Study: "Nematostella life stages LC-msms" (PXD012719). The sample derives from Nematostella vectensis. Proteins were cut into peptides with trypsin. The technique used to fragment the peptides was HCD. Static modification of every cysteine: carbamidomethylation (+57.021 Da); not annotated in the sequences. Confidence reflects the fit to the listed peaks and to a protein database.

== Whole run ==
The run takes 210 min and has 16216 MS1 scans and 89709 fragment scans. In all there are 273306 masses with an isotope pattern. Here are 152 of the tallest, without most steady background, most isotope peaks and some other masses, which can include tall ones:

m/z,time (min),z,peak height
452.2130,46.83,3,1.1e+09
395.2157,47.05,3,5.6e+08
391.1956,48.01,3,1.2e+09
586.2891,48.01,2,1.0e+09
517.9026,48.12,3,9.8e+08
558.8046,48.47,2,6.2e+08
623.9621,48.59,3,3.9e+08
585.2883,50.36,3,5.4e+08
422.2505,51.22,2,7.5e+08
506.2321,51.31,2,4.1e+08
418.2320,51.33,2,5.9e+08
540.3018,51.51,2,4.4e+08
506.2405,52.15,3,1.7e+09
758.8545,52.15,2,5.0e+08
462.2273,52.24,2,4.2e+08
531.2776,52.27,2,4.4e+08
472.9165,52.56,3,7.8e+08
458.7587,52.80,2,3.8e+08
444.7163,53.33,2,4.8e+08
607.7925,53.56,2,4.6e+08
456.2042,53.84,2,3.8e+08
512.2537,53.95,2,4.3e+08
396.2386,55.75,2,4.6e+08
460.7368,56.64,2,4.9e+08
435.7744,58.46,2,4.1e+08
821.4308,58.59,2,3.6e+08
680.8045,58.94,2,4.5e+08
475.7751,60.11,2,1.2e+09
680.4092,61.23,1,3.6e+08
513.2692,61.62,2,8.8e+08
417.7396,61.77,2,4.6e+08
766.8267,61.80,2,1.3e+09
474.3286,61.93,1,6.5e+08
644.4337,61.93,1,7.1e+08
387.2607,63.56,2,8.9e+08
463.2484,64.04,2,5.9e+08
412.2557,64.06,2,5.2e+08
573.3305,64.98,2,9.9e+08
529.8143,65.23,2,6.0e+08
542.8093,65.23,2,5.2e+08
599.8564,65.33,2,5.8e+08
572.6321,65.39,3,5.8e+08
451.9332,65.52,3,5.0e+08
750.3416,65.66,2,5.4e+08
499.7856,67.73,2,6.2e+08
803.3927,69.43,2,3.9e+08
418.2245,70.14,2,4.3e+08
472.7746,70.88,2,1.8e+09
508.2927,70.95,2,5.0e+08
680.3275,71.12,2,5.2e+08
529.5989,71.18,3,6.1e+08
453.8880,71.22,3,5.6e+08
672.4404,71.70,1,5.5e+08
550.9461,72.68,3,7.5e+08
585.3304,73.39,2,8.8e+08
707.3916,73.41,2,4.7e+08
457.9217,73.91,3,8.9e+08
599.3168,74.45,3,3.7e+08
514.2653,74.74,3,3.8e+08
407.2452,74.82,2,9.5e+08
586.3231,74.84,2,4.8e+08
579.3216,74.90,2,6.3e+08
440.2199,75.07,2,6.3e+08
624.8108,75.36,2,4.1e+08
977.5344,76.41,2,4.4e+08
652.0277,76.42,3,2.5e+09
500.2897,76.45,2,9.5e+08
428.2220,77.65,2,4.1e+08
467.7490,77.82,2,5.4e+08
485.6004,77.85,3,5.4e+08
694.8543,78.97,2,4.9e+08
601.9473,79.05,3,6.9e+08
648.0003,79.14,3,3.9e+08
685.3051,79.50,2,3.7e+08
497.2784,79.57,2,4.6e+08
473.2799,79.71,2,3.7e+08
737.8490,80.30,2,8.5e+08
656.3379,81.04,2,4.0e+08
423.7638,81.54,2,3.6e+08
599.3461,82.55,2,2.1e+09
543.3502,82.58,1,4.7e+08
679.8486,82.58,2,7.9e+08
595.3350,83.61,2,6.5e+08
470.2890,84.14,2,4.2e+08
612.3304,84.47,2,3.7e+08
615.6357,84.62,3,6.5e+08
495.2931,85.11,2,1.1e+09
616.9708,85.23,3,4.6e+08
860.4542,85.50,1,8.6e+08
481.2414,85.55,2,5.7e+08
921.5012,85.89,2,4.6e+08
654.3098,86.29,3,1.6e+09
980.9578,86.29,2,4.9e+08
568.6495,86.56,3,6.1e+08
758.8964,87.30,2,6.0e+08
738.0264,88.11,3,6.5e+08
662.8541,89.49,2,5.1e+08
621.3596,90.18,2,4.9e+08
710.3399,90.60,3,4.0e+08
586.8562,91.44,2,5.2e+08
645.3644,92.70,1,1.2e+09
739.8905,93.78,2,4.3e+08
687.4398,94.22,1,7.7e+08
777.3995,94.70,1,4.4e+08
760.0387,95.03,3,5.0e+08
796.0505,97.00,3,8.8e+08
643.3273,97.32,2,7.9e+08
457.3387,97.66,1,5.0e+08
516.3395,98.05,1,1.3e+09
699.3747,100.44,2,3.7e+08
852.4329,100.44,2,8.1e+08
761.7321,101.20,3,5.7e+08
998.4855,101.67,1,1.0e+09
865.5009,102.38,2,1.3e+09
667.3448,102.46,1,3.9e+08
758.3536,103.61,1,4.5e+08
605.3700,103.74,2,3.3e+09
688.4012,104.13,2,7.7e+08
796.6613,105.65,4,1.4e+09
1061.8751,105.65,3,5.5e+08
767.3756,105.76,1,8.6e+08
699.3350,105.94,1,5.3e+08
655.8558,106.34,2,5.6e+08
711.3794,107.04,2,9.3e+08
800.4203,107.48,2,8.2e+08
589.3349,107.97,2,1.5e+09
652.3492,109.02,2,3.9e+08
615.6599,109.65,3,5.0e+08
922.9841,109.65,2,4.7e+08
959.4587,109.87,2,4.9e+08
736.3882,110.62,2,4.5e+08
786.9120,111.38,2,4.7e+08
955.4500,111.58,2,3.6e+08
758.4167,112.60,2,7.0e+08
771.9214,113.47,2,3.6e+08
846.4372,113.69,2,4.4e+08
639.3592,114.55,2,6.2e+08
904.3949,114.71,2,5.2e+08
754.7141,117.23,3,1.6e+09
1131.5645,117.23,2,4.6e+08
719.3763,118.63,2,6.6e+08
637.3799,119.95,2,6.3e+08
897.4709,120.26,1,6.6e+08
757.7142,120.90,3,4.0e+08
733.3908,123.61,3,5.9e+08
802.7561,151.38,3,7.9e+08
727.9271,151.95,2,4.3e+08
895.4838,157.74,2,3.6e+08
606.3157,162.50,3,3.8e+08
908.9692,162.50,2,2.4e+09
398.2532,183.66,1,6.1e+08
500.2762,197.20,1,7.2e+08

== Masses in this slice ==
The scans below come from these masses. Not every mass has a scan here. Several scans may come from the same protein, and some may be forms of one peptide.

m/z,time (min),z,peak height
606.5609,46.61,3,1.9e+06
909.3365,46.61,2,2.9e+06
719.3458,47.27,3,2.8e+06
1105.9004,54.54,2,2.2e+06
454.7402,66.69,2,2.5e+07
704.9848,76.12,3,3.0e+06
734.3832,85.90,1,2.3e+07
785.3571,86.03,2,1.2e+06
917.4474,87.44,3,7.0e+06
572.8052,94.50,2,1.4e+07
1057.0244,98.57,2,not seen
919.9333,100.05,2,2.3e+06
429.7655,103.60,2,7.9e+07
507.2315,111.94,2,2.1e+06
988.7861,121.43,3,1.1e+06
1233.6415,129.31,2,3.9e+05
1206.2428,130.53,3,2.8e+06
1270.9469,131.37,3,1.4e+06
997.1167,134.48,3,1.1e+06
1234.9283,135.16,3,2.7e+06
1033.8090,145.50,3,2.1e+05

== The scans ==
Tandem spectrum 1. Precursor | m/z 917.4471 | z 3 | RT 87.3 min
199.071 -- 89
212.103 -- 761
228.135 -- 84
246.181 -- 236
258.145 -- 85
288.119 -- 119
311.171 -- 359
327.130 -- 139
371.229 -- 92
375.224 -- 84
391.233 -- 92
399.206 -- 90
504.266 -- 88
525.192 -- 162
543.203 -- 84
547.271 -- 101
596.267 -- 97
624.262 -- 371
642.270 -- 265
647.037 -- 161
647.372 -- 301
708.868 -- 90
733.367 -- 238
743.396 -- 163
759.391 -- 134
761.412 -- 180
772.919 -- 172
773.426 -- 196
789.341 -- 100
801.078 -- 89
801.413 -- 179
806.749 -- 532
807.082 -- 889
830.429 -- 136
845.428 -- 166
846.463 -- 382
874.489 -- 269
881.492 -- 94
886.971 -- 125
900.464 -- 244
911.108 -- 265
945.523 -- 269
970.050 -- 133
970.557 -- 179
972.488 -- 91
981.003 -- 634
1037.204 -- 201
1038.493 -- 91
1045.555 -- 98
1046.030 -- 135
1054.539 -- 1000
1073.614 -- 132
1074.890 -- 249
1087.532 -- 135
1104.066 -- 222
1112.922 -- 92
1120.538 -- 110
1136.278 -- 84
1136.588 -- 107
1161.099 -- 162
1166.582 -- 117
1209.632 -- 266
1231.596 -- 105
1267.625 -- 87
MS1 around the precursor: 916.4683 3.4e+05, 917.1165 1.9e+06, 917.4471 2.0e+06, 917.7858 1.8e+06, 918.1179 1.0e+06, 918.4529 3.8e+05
Labelled peaks: [(1054.539, "y18++"), (807.082, "y21+++ isotope"), (212.103, "int(PN)"), (981.003, "y17++"), (806.749, "y21+++"), (846.463, "y7"), (624.262, "b6-H2O"), (311.171, "int(PNV)"), (945.523, "y8"), (1209.632, "y21++"), (642.270, "b6"), (911.108, "parent-H2O+++"), (733.367, "y6"), (246.181, "y2"), (1104.066, "y19++"), (773.426, "y13++ isotope"), (772.919, "y13++"), (1161.099, "y20++"), (525.192, "b5-H2O"), (327.130, "int(DPN)"), (830.429, "y14++"), (1046.030, "y18-NH3++"), (1073.614, "y9"), (886.971, "y15++"), (789.341, "b7"), (972.488, "y17-NH3++"), (708.868, "y12++"), (199.071, "b2-H2O"), (504.266, "y4"), (375.224, "y3"), (543.203, "b5")]
Interpretation: ESDPNVFGMIDKNNDKVLTQEEVK at M+1, probability 0.99
From: peptidylprolyl isomerase (NEMVEDRAFT_v1g236459, A7RLX5)

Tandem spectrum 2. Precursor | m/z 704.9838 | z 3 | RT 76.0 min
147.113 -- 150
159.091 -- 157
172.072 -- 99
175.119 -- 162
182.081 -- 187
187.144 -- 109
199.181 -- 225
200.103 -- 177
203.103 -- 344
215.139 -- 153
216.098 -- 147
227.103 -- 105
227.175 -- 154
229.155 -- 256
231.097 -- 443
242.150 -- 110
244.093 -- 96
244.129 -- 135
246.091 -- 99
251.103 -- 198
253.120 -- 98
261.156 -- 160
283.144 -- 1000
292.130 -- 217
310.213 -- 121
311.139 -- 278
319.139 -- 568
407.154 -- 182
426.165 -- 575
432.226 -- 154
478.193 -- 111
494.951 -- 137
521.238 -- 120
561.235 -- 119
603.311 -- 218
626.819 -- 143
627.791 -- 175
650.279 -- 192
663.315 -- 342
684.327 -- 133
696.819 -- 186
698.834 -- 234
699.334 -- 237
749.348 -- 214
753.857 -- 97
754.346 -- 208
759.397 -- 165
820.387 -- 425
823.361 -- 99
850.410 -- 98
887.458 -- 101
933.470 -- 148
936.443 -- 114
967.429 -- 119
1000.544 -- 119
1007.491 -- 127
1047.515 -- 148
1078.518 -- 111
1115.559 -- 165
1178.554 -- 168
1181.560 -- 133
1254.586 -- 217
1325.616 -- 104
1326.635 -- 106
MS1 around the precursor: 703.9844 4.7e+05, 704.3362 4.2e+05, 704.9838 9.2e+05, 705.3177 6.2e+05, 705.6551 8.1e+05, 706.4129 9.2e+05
Labelled peaks: [(283.144, "a2"), (426.165, "b3"), (319.139, "y2"), (663.315, "y13++"), (311.139, "b2"), (699.334, "y14++ isotope"), (698.834, "y14++"), (1254.586, "y12"), (754.346, "y15-NH3++"), (182.081, "y1"), (407.154, "int(DYQ)"), (200.103, "int(AAG)"), (627.791, "y12++"), (432.226, "y3"), (216.098, "int(AGS)"), (478.193, "int(DYQA)"), (1325.616, "y13"), (753.857, "y15-H2O++"), (244.093, "int(GGE)")]
Interpretation: YFDYQAAGSGGEQHAVIHY, probability 0.90
From: Arp2/3 complex 34 kDa subunit (NEMVEDRAFT_v1g241492, A7RY65)

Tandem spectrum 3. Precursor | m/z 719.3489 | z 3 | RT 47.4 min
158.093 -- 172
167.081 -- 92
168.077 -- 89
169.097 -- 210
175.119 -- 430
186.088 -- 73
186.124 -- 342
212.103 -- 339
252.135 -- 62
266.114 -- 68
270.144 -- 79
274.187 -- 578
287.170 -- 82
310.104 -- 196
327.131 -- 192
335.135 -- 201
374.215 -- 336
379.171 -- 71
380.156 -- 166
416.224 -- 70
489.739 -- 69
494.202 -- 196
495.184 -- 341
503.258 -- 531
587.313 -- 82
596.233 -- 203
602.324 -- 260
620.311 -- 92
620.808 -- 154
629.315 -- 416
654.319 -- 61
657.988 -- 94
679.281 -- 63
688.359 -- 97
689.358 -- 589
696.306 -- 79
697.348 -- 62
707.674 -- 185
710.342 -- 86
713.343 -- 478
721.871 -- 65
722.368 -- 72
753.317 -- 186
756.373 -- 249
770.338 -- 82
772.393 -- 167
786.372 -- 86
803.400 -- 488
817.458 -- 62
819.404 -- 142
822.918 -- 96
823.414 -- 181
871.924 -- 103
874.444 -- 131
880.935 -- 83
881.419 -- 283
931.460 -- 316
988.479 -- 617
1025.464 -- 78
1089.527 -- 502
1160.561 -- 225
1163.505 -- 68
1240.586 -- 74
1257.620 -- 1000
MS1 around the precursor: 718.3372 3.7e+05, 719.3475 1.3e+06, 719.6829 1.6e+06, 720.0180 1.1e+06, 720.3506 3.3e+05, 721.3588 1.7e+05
Labelled peaks: [(1257.620, "y13"), (988.479, "y10"), (689.358, "y6"), (503.258, "y4"), (1089.527, "y11"), (803.400, "y7"), (713.343, "parent-H2O+++"), (175.119, "y1"), (629.315, "y13++"), (186.124, "int(GK)"), (495.184, "b5-NH3"), (212.103, "int(PN)"), (374.215, "y3"), (931.460, "y9"), (881.419, "b9-H2O"), (602.324, "y5"), (1160.561, "y12"), (169.097, "int(PA)"), (596.233, "b6-NH3"), (494.202, "b5-H2O"), (327.131, "int(PND)"), (753.317, "b8-H2O"), (823.414, "y17++ isotope"), (158.093, "a2"), (772.393, "y16++"), (380.156, "b4-NH3"), (874.444, "y8"), (871.924, "y18-NH3++"), (822.918, "y17++"), (620.311, "y13-H2O++"), (168.077, "b2-H2O"), (786.372, "y7-NH3"), (287.170, "int(TGK)"), (270.144, "int(PAT)"), (1240.586, "y13-NH3"), (186.088, "b2"), (722.368, "y15++ isotope"), (379.171, "b4-H2O"), (489.739, "b10-H2O++"), (266.114, "b3-NH3"), (721.871, "y15++"), (252.135, "y4++")]
Interpretation: QGPNDTTGKPATGGANSVEAQR, probability 0.99
From: Uncharacterized protein (NEMVEDRAFT_v1g239286, A7RM42)

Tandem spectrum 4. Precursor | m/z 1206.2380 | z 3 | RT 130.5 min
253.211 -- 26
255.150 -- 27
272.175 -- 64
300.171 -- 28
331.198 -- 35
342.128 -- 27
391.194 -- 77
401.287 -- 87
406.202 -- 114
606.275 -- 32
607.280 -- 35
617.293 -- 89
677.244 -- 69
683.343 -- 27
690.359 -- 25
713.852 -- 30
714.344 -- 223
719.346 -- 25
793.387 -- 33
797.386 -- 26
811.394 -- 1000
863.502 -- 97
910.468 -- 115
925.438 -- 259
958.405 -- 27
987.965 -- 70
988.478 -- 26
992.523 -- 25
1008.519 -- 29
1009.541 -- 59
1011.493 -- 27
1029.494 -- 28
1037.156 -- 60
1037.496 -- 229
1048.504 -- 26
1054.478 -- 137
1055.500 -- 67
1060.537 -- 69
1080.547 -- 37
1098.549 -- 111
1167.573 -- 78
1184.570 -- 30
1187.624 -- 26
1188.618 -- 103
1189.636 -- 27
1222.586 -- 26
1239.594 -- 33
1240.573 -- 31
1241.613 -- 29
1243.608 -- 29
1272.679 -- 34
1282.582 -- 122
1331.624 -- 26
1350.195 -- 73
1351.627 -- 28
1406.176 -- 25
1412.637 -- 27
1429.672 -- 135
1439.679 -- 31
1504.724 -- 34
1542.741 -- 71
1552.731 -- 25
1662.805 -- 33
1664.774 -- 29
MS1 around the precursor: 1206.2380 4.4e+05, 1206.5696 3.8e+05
Labelled peaks: [(811.394, "y7"), (925.438, "y8"), (1037.496, "b18++"), (714.344, "y6"), (1054.478, "y9"), (1429.672, "y12"), (1282.582, "y11"), (910.468, "b7"), (406.202, "y7++"), (1098.549, "b9"), (617.293, "y5"), (1167.573, "y10"), (391.194, "b3"), (1542.741, "y13"), (677.244, "int(PEDGYD)"), (1080.547, "b9-H2O"), (793.387, "y7-H2O"), (1439.679, "b12"), (342.128, "int(PED)"), (1412.637, "y12-NH3"), (797.386, "b6")]
Interpretation: NIYKDYITSPEDGYDVSLLFDLENPPPESER at M+1, probability 0.90
From: Arp2/3 complex 34 kDa subunit (NEMVEDRAFT_v1g241492, A7RY65)

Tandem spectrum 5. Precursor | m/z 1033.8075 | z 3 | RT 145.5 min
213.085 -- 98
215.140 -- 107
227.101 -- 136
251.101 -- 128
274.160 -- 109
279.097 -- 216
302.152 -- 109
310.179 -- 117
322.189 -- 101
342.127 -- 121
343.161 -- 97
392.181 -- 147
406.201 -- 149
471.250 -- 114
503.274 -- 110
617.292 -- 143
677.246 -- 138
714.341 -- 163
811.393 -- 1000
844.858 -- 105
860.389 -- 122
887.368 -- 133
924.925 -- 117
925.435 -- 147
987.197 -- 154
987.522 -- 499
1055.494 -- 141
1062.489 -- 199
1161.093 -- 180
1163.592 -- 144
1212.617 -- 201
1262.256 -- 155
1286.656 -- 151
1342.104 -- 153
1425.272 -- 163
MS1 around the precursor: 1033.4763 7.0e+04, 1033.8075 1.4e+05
Labelled peaks: [(811.393, "y7"), (279.097, "b2"), (714.341, "y6"), (406.201, "y7++"), (925.435, "y8"), (392.181, "b3"), (617.292, "y5"), (677.246, "int(PEDGYD)"), (251.101, "a2"), (342.127, "int(PED)")]
Interpretation: DYITSPEDGYDVSLLFDLENPPPESER at M+2, probability 0.55
From: Arp2/3 complex 34 kDa subunit (NEMVEDRAFT_v1g241492, A7RY65), if the peptide is right

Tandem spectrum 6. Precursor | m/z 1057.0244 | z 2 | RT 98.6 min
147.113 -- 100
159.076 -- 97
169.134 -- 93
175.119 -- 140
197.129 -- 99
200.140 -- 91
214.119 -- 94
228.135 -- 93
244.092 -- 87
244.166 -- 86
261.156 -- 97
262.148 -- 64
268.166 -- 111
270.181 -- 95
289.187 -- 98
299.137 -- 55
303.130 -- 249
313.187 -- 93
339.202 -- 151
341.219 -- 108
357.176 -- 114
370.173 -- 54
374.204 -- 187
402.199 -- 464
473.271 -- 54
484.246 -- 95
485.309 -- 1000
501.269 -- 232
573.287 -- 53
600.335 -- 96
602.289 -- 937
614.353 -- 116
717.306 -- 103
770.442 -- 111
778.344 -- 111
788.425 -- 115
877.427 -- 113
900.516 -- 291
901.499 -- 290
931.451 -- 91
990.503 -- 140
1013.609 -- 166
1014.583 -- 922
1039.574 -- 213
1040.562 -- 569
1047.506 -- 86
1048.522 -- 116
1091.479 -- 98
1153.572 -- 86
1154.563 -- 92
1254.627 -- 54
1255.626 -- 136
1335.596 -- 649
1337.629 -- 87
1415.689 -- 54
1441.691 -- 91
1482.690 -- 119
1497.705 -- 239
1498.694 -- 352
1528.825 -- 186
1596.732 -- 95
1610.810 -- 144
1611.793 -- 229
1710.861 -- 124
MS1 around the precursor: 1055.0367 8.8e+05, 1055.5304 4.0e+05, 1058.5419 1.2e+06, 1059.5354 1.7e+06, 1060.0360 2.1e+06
Labelled peaks: [(402.199, "b4"), (303.130, "b3"), (1497.705, "y14"), (501.269, "b5"), (374.204, "a4"), (1610.810, "y15"), (990.503, "y9"), (1255.626, "y11 isotope"), (614.353, "b6"), (877.427, "y8"), (147.113, "y1"), (261.156, "y2"), (484.246, "b5-NH3"), (1153.572, "y10"), (1047.506, "parent-NH3++"), (473.271, "a5"), (1254.627, "y11")]
Interpretation: TSNVVIGDATYLCSNLAANK at M+2, probability 0.99
From: Uncharacterized protein (NEMVEDRAFT_v1g213637, A7SKE3)

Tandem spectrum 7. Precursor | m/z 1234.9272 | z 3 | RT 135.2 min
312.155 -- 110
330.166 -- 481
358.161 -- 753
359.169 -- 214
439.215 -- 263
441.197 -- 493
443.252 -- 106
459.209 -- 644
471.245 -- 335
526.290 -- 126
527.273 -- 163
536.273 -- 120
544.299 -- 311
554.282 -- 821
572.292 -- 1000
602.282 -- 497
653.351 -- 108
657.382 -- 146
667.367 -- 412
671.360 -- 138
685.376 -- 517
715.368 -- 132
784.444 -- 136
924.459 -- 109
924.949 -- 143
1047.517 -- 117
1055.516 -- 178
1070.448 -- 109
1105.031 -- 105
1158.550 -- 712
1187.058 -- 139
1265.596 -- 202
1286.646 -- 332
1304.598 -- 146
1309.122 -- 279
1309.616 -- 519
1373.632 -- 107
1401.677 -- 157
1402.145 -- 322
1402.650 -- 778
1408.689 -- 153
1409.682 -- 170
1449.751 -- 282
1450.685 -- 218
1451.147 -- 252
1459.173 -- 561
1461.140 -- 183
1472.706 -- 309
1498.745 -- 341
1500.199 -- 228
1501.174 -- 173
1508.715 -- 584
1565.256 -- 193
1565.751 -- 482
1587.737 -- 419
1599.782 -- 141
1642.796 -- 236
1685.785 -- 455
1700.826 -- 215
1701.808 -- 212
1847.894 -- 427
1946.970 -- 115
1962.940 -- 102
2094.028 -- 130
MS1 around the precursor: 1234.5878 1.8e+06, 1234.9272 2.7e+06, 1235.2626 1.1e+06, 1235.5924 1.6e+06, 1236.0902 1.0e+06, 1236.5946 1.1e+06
Labelled peaks: [(572.292, "b5"), (554.282, "b5-H2O"), (1402.650, "y24++ isotope"), (358.161, "int(LDE)"), (1158.550, "y9"), (459.209, "b4"), (1508.715, "y26++"), (1459.173, "y25++"), (1309.616, "y22++ isotope"), (685.376, "b6"), (602.282, "y4"), (441.197, "b4-H2O"), (1565.751, "y27++ isotope"), (330.166, "b3"), (1847.894, "y15"), (1587.737, "y13"), (667.367, "b6-H2O"), (471.245, "int(LDEL)"), (1286.646, "y10"), (1402.145, "y24++"), (544.299, "a5"), (1472.706, "y12"), (1309.122, "y22++"), (439.215, "y3"), (1500.199, "y26-NH3++"), (1700.826, "y14"), (1265.596, "y21++"), (1565.256, "y27++"), (1401.677, "y11"), (657.382, "a6"), (784.444, "b7"), (715.368, "y5"), (2094.028, "y17"), (1047.517, "y17++"), (1946.970, "y16"), (312.155, "b3-H2O"), (924.459, "y15++"), (1373.632, "y23++"), (1105.031, "y18++")]
Interpretation: TLDELIVNGESGTYDFVFIDADKPSQMIYYEK at M+2, probability 0.99
From: Caffeoyl-CoA O-methyltransferase (NEMVEDRAFT_v1g25565, A7RZ56)

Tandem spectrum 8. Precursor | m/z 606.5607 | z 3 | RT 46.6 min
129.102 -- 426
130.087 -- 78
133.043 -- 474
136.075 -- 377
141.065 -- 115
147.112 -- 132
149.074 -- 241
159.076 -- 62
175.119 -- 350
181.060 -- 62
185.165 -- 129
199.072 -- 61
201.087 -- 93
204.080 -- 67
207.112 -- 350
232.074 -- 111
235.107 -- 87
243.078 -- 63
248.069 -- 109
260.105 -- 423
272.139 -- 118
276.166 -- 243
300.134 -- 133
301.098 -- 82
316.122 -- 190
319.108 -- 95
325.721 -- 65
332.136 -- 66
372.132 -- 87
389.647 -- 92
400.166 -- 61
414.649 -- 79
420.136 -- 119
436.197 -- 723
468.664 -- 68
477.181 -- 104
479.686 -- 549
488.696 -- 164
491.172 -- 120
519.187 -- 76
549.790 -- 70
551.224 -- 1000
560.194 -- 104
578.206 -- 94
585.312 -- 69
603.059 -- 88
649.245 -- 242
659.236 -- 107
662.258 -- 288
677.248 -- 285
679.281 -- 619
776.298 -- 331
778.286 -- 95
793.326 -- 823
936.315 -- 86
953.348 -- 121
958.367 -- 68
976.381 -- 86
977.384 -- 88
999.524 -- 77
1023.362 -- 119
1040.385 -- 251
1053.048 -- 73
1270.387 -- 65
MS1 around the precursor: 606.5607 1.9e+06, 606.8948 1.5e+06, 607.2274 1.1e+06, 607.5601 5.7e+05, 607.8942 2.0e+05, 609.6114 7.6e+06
Labelled peaks: [(551.224, "y4"), (793.326, "y6"), (436.197, "y3"), (679.281, "y5"), (133.043, "immonium C(cam)"), (260.105, "b2"), (175.119, "y1"), (776.298, "y6-NH3"), (662.258, "y5-NH3"), (1040.385, "y8"), (276.166, "y2"), (649.245, "b6"), (953.348, "y7"), (491.172, "b4"), (420.136, "b3"), (1023.362, "y8-NH3"), (141.065, "int(AS-H2O)"), (232.074, "int(CA)"), (248.069, "int(SC)"), (477.181, "y7++"), (560.194, "b5-H2O"), (319.108, "int(CAS)"), (778.286, "b7"), (578.206, "b5"), (201.087, "int(AE)"), (301.098, "int(CAS-H2O)"), (468.664, "y7-NH3++"), (204.080, "int(CA-CO)"), (243.078, "b2-NH3"), (159.076, "int(AS)")]
Interpretation: MQCASAESCNQDCTR, probability 0.99
From: Uncharacterized protein (NEMVEDRAFT_v1g95031, A7RVN0)

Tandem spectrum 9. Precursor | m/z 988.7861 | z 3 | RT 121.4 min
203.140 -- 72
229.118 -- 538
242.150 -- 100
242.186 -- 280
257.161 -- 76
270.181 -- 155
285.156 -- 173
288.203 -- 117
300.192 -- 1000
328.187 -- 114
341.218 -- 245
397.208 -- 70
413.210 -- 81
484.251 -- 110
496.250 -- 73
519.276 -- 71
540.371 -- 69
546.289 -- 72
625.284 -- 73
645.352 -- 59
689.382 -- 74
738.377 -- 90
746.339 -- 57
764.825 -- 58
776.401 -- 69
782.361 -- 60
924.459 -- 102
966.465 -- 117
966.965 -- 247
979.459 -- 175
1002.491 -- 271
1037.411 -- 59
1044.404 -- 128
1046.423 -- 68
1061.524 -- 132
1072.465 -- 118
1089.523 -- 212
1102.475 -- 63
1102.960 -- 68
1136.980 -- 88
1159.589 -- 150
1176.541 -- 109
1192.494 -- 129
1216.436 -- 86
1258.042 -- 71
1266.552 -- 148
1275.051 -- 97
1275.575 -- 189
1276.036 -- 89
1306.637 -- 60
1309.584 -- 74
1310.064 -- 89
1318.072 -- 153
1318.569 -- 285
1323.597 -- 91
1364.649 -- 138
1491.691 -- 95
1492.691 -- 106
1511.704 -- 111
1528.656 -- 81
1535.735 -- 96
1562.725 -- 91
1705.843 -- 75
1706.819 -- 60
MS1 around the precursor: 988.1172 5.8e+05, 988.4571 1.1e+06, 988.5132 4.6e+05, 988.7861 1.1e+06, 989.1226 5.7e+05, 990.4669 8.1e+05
Labelled peaks: [(300.192, "a3"), (229.118, "b2"), (1318.569, "y21++ isotope"), (1002.491, "y8"), (1089.523, "y9"), (1318.072, "y21++"), (1364.649, "y11"), (1192.494, "y19-NH3++"), (1072.465, "y17++"), (288.203, "y2"), (328.187, "b3"), (1511.704, "y12"), (1136.980, "y18++"), (546.289, "y4"), (397.208, "b4-H2O"), (776.401, "y6"), (645.352, "y5")]
Interpretation: DLVSFQEGYCDHFFQSPEMVEEIR at M+2, probability 0.85
From: Uncharacterized protein (NEMVEDRAFT_v1g213637, A7SKE3)

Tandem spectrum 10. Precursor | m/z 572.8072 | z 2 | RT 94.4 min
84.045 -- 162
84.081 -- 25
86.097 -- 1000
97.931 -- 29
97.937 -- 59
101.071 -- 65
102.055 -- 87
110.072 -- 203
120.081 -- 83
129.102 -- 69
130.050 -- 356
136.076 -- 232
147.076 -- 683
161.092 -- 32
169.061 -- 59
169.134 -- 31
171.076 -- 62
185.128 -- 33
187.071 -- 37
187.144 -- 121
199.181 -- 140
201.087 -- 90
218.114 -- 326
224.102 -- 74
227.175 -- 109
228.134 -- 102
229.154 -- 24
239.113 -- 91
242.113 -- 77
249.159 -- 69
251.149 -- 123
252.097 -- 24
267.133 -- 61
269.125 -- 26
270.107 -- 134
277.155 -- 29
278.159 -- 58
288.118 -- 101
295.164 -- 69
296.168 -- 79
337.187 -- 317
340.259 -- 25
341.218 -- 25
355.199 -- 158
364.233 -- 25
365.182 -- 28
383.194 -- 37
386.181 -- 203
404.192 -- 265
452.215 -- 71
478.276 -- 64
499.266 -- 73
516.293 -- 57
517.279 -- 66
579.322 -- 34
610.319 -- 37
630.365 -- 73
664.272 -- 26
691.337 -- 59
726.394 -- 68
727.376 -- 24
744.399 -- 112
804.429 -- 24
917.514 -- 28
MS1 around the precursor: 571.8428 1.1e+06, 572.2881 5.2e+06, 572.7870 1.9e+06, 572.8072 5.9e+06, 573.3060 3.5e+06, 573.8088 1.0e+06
Labelled peaks: [(86.097, "immonium L/I"), (404.192, "y3"), (110.072, "immonium H"), (386.181, "y3-H2O"), (84.045, "immonium E-H2O"), (270.107, "b3-H2O"), (744.399, "y6"), (288.118, "b3"), (102.055, "a1"), (120.081, "immonium F"), (499.266, "y4-H2O"), (630.365, "y5"), (726.394, "y6-H2O"), (517.279, "y4"), (478.276, "int(NLIH)"), (267.133, "y2"), (169.061, "b2-H2O"), (383.194, "b4-H2O"), (610.319, "b6-H2O"), (187.071, "b2"), (364.233, "int(LIH)"), (341.218, "int(INL)"), (727.376, "y6-NH3")]
Interpretation: EGTINLIHTF, probability 0.90
From: Arp2/3 complex 34 kDa subunit (NEMVEDRAFT_v1g241492, A7RY65)

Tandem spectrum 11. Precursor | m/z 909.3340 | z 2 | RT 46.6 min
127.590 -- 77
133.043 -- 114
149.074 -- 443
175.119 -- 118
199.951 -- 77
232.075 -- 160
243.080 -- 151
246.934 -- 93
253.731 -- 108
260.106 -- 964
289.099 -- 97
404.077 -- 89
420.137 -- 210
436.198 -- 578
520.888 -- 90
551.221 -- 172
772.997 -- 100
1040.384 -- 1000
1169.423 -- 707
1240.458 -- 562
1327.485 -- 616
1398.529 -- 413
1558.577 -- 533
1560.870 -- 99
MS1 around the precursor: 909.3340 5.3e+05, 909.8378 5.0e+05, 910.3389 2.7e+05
Same neutral mass as scan 8, in a different charge state and at about the same time. The peaks in common include that scan's b2, b3, y1, y3, y4 and y8.
Labelled peaks: [(1040.384, "y8"), (260.106, "b2"), (1169.423, "y9"), (1327.485, "y11"), (436.198, "y3"), (1240.458, "y10"), (1558.577, "y13"), (1398.529, "y12"), (420.137, "b3"), (551.221, "y4"), (232.075, "int(CA)"), (243.080, "b2-NH3"), (175.119, "y1"), (133.043, "immonium C(cam)")]
Interpretation: MQCASAESCNQDCTR, probability 0.99
From: Uncharacterized protein (NEMVEDRAFT_v1g95031, A7RVN0)

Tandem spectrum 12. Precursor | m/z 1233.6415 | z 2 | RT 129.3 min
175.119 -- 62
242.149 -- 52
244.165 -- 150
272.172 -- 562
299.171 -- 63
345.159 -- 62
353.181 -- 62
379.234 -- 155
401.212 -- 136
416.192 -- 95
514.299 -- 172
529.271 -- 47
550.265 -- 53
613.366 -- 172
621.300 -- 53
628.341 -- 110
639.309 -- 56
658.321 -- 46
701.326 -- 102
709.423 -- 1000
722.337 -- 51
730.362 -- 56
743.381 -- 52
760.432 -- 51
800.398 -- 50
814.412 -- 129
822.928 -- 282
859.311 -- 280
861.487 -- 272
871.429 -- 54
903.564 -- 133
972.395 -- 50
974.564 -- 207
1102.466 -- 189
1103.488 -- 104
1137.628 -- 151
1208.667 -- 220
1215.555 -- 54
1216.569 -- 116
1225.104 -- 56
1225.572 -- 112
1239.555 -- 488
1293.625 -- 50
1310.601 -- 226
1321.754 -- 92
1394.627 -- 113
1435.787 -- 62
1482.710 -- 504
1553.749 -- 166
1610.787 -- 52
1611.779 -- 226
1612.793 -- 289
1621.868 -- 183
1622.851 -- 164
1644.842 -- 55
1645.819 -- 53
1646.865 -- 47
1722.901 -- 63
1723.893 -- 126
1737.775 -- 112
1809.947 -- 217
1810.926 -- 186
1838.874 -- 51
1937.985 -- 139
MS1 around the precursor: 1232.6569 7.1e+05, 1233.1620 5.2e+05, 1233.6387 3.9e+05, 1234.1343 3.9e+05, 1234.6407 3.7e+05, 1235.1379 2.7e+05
Labelled peaks: [(272.172, "y2"), (861.487, "y7"), (1208.667, "y10"), (1809.947, "y16"), (974.564, "y8"), (1621.868, "y14"), (514.299, "y4"), (613.366, "y5"), (1137.628, "y9"), (1937.985, "y18"), (401.212, "y3"), (1723.893, "y15 isotope"), (1321.754, "y11"), (299.171, "int(LQG)"), (1722.901, "y15"), (353.181, "b3-H2O"), (1435.787, "y12"), (175.119, "y1"), (639.309, "b7-H2O"), (1225.104, "parent-NH3++"), (760.432, "y6"), (529.271, "b5")]
Interpretation: ELQGTGASTGENIAYITFVLEPR, probability 0.90
From: Arp2/3 complex 34 kDa subunit (NEMVEDRAFT_v1g241492, A7RY65)

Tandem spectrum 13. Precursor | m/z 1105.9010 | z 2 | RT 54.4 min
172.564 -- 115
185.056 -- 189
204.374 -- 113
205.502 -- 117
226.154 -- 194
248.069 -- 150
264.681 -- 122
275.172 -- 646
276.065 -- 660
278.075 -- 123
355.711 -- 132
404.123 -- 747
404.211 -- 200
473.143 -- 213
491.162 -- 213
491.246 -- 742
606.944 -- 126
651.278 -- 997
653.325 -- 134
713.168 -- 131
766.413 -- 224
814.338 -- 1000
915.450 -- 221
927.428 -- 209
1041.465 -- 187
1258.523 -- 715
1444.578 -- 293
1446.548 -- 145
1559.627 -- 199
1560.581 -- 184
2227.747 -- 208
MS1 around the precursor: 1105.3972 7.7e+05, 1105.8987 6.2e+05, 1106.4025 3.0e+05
Labelled peaks: [(814.338, "y7"), (651.278, "y6"), (404.123, "b3"), (491.246, "y5"), (1258.523, "y11"), (276.065, "b2"), (275.172, "y3"), (1444.578, "y13"), (473.143, "b4-H2O"), (491.162, "b4"), (927.428, "y8"), (404.211, "y4"), (1559.627, "y14"), (1041.465, "y9"), (248.069, "a2")]
Interpretation: CDQSCDGEGCNLYCSEGAK at M+1, probability 0.99
From: Uncharacterized protein (NEMVEDRAFT_v1g95031, A7RVN0)

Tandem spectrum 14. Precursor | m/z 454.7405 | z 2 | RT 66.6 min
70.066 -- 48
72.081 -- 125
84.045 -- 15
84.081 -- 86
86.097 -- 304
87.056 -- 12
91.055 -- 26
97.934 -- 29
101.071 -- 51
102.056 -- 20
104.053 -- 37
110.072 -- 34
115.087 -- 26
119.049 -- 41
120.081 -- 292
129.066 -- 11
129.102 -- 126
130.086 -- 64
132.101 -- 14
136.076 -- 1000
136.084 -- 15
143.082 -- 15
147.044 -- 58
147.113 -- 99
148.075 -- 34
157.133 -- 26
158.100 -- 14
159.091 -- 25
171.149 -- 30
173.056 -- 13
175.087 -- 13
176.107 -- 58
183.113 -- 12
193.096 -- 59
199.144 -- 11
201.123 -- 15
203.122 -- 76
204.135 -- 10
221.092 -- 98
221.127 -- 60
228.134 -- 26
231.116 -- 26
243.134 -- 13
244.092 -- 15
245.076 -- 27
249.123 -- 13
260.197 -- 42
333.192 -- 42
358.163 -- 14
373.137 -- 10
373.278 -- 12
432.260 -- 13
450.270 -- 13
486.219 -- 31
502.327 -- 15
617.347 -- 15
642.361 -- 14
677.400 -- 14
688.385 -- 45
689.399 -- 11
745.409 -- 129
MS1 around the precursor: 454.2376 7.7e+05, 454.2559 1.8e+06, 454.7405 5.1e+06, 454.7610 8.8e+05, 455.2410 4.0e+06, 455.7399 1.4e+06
Labelled peaks: [(136.076, "immonium Y"), (86.097, "immonium L/I"), (745.409, "y7"), (129.102, "y1-H2O"), (147.113, "y1"), (221.092, "b2"), (84.081, "immonium K-NH3"), (130.086, "y1-NH3"), (193.096, "a2"), (101.071, "int(GA-CO)"), (688.385, "y6"), (260.197, "y2"), (245.076, "int(DE)"), (102.056, "immonium E"), (244.092, "int(GAD)"), (84.045, "immonium E-H2O"), (502.327, "y4"), (617.347, "y5"), (358.163, "int(DEL)"), (243.134, "int(EL)"), (373.278, "y3"), (129.066, "int(GA)"), (373.137, "int(GADE)")]
Interpretation: YGADELLK, probability 0.99
From: Arp2/3 complex 34 kDa subunit (NEMVEDRAFT_v1g241492, A7RY65)

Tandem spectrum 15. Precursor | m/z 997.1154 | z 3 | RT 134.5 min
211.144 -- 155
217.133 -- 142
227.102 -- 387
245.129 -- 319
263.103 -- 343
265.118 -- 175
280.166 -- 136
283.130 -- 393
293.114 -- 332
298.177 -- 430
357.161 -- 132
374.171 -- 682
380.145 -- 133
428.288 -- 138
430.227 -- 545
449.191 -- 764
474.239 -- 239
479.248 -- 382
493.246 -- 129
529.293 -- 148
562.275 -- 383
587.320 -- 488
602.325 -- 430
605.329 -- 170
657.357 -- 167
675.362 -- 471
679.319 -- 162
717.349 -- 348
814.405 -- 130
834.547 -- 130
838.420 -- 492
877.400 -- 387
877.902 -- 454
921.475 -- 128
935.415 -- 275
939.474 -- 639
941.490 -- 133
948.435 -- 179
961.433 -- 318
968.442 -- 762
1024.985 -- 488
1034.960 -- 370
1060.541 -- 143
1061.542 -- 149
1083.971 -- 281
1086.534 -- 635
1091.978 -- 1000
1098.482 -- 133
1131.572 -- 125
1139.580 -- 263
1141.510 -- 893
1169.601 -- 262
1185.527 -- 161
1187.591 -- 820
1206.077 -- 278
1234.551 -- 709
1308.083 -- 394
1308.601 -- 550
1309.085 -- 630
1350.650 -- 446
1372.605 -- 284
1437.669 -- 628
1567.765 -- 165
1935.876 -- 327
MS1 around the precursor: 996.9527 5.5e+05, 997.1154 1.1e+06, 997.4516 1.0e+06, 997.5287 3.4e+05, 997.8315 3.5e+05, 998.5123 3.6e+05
Labelled peaks: [(1091.978, "y18++"), (1141.510, "y19++"), (1234.551, "y20++"), (374.171, "b3"), (877.902, "y14++ isotope"), (602.325, "y5"), (1308.083, "y21++"), (877.400, "y14++"), (1034.960, "y17++"), (717.349, "y6"), (245.129, "b2"), (1372.605, "y22++"), (217.133, "a2")]
Interpretation: FPEFWVNAEDFNPMRFEDDEQVAR at M+1, probability 0.90
From: Uncharacterized protein (NEMVEDRAFT_v1g124567, A7SNA0)

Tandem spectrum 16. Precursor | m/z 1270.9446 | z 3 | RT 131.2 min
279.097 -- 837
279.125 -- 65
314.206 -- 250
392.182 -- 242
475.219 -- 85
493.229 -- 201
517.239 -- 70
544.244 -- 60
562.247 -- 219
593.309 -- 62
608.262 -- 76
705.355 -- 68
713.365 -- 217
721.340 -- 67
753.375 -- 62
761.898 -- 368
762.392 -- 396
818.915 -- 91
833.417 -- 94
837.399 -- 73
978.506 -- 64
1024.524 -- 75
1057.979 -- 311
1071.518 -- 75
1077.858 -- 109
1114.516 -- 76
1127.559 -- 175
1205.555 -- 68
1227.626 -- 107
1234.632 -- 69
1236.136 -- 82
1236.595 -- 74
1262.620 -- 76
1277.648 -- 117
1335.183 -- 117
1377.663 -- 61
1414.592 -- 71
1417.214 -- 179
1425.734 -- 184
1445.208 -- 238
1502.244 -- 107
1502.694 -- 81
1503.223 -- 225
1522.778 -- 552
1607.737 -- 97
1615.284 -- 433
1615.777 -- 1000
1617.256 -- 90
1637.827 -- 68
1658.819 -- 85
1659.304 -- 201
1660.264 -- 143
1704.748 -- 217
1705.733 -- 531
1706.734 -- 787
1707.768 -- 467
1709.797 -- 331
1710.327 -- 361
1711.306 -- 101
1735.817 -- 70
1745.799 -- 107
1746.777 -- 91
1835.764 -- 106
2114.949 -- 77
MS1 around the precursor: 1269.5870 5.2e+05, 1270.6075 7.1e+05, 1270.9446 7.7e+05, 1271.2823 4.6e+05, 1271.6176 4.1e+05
Labelled peaks: [(1615.777, "y28++"), (279.097, "b2"), (1522.778, "y13"), (762.392, "y13++ isotope"), (761.898, "y13++"), (1709.797, "y30++"), (314.206, "int(SLL)"), (392.182, "b3"), (1445.208, "y25++"), (562.247, "b5-H2O"), (713.365, "y12++"), (1659.304, "y29++"), (493.229, "b4"), (1425.734, "y12"), (1660.264, "b29-H2O++"), (1277.648, "y22++"), (1335.183, "y23++"), (475.219, "b4-H2O"), (1071.518, "y18++"), (1637.827, "y14"), (753.375, "y13-NH3++")]
Interpretation: DYITSPEDGYDVSLLFDLEN[+0.9840]PPPESEREQVINK at M+1, probability 0.70 or DYITSPEDGYDVSLLFDLENPPPESEREQVINK at M+2, probability 0.20
A deamidated peptide is hard to tell from a heavier isotope of the unmodified one.
From: Arp2/3 complex 34 kDa subunit (NEMVEDRAFT_v1g241492, A7RY65)

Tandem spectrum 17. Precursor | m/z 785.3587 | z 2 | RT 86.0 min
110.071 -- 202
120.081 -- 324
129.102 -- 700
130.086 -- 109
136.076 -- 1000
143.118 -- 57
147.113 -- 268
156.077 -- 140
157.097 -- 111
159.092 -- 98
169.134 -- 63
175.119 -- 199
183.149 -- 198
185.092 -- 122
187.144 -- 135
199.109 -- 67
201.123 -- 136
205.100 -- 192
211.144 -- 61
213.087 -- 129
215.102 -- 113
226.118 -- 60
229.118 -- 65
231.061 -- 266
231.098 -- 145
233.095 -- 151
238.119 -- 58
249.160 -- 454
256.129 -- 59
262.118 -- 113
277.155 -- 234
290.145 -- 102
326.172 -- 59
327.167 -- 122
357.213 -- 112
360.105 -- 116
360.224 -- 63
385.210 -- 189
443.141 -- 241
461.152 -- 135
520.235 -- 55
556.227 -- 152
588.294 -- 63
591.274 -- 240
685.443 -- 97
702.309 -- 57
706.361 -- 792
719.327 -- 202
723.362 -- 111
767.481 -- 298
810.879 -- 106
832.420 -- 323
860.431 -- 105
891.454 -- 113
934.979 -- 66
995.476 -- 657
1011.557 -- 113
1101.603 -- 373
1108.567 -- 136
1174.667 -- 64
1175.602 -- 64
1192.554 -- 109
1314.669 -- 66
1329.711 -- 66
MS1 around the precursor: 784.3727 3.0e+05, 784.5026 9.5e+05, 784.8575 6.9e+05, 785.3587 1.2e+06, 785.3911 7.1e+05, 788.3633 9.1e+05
Labelled peaks: [(136.076, "immonium Y"), (995.476, "y8"), (832.420, "y7"), (231.061, "b2"), (443.141, "b4-H2O"), (591.274, "y5"), (719.327, "y6"), (175.119, "y1"), (556.227, "b5-H2O"), (1108.567, "y9"), (461.152, "b4"), (360.105, "b3"), (290.145, "y2"), (702.309, "y6-NH3"), (520.235, "y4")]
Interpretation: DDETLYLQATEDR at M+1, probability 0.99
From: Arp2/3 complex 34 kDa subunit (NEMVEDRAFT_v1g241492, A7RY65)

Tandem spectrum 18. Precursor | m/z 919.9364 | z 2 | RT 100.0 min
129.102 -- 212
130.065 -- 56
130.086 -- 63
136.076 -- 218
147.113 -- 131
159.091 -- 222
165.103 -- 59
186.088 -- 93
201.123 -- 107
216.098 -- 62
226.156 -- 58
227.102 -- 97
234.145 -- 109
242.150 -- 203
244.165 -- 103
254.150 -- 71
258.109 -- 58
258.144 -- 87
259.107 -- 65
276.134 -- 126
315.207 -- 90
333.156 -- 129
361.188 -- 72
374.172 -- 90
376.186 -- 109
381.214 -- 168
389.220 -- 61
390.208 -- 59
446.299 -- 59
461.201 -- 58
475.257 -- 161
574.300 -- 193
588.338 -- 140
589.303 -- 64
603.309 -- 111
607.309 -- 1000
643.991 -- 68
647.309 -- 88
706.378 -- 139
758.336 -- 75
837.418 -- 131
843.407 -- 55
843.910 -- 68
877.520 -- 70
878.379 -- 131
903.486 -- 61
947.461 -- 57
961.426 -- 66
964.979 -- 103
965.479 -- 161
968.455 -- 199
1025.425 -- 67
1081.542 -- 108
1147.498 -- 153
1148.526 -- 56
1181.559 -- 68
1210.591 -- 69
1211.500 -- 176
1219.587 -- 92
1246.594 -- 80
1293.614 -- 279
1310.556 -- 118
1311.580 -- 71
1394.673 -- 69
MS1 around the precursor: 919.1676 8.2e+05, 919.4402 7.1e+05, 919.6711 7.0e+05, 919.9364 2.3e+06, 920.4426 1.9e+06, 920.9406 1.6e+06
Labelled peaks: [(607.309, "y5"), (129.102, "y1-H2O"), (968.455, "y8"), (381.214, "y3"), (706.378, "y6"), (837.418, "y7"), (147.113, "y1"), (234.145, "y2"), (1081.542, "y9"), (201.123, "b2"), (374.172, "int(EIM)"), (758.336, "b7"), (1210.591, "y10"), (589.303, "y5-H2O"), (130.086, "y1-NH3"), (461.201, "int(PEFS)")]
Interpretation: ISDGQQEIMMVPEFSK, probability 0.99
From: Uncharacterized protein (NEMVEDRAFT_v1g124567, A7SNA0)

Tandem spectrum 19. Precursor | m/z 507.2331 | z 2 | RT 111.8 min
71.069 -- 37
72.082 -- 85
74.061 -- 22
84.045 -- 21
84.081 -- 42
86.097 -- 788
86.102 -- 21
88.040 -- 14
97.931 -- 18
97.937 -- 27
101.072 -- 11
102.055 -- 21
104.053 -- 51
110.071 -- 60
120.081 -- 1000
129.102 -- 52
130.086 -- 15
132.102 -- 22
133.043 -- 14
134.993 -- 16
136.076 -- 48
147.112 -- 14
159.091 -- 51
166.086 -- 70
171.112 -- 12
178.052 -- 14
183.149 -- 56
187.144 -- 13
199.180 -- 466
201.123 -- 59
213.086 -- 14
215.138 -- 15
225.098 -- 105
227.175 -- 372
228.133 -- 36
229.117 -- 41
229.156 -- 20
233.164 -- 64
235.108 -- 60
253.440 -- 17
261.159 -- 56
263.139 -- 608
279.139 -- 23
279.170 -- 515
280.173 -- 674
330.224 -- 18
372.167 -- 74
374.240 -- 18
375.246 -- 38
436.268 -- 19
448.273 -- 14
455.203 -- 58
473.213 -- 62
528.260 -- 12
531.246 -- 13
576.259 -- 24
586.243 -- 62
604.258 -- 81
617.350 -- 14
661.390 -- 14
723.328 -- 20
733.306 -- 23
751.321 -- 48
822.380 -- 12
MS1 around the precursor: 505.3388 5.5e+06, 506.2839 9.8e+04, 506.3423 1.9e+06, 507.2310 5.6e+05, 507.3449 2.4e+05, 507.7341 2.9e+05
Labelled peaks: [(120.081, "immonium F"), (263.139, "y2"), (225.098, "b2"), (604.258, "b5"), (372.167, "b3"), (166.086, "y1"), (586.243, "b5-H2O"), (473.213, "b4"), (110.071, "immonium H"), (455.203, "b4-H2O"), (104.053, "immonium M"), (751.321, "b6"), (576.259, "a5"), (733.306, "b6-H2O"), (74.061, "immonium T"), (723.328, "a6")]
Interpretation: SHFTMFPF, probability 0.99
From: Uncharacterized protein (NEMVEDRAFT_v1g124567, A7SNA0)

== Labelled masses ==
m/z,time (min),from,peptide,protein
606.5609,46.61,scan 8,MQCASAESCNQDCTR,Uncharacterized protein (A7RVN0)
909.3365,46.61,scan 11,MQCASAESCNQDCTR,Uncharacterized protein (A7RVN0)
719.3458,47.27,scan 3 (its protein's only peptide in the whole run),QGPNDTTGKPATGGANSVEAQR,Uncharacterized protein (A7RM42) (rests on one peptide)
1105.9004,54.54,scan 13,CDQSCDGEGCNLYCSEGAK at M+1,Uncharacterized protein (A7RVN0)
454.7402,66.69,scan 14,YGADELLK,Arp2/3 complex 34 kDa subunit (A7RY65)
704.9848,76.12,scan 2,YFDYQAAGSGGEQHAVIHY,Arp2/3 complex 34 kDa subunit (A7RY65)
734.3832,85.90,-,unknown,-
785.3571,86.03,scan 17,DDETLYLQATEDR at M+1,Arp2/3 complex 34 kDa subunit (A7RY65)
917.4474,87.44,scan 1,ESDPNVFGMIDKNNDKVLTQEEVK at M+1,peptidylprolyl isomerase (A7RLX5)
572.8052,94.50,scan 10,EGTINLIHTF,Arp2/3 complex 34 kDa subunit (A7RY65)
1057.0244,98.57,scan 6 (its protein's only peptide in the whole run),TSNVVIGDATYLCSNLAANK at M+2,Uncharacterized protein (A7SKE3) (rests on one peptide)
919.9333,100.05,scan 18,ISDGQQEIMMVPEFSK,Uncharacterized protein (A7SNA0)
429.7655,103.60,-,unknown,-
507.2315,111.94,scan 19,SHFTMFPF,Uncharacterized protein (A7SNA0)
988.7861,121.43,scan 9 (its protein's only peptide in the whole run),DLVSFQEGYCDHFFQSPEMVEEIR at M+2,Uncharacterized protein (A7SKE3) (rests on one peptide)
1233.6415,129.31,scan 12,ELQGTGASTGENIAYITFVLEPR,Arp2/3 complex 34 kDa subunit (A7RY65)
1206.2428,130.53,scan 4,NIYKDYITSPEDGYDVSLLFDLENPPPESER at M+1,Arp2/3 complex 34 kDa subunit (A7RY65)
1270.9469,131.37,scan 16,DYITSPEDGYDVSLLFDLEN[+0.9840]PPPESEREQVINK at M+1 (uncertain),Arp2/3 complex 34 kDa subunit (A7RY65)
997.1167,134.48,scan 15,FPEFWVNAEDFNPMRFEDDEQVAR at M+1,Uncharacterized protein (A7SNA0)
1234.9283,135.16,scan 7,TLDELIVNGESGTYDFVFIDADKPSQMIYYEK at M+2,Caffeoyl-CoA O-methyltransferase (A7RZ56)
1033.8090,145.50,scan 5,DYITSPEDGYDVSLLFDLENPPPESER at M+2 (uncertain),"Arp2/3 complex 34 kDa subunit (A7RY65), if the peptide is right"

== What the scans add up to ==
- Scans 2, 4, 10, 12, 14, 16 and 17: 7 peptides of Arp2/3 complex 34 kDa subunit (NEMVEDRAFT_v1g241492, A7RY65). These scans cover residues 66-110, 126-144, 146-158, 206-228 and 236-245 of its 298 residues. Scan 5 may belong here too.
- Scans 6 and 9: 2 peptides of Uncharacterized protein (NEMVEDRAFT_v1g213637, A7SKE3). These scans cover residues 78-121 of its 232 residues.
- Scans 8, 11 and 13: 2 peptides of Uncharacterized protein (NEMVEDRAFT_v1g95031, A7RVN0). These scans cover residues 1-15 and 60-78 of its 198 residues.
- Scans 15, 18 and 19: 3 peptides of Uncharacterized protein (NEMVEDRAFT_v1g124567, A7SNA0). These scans cover residues 53-68 and 289-320 of its 380 residues.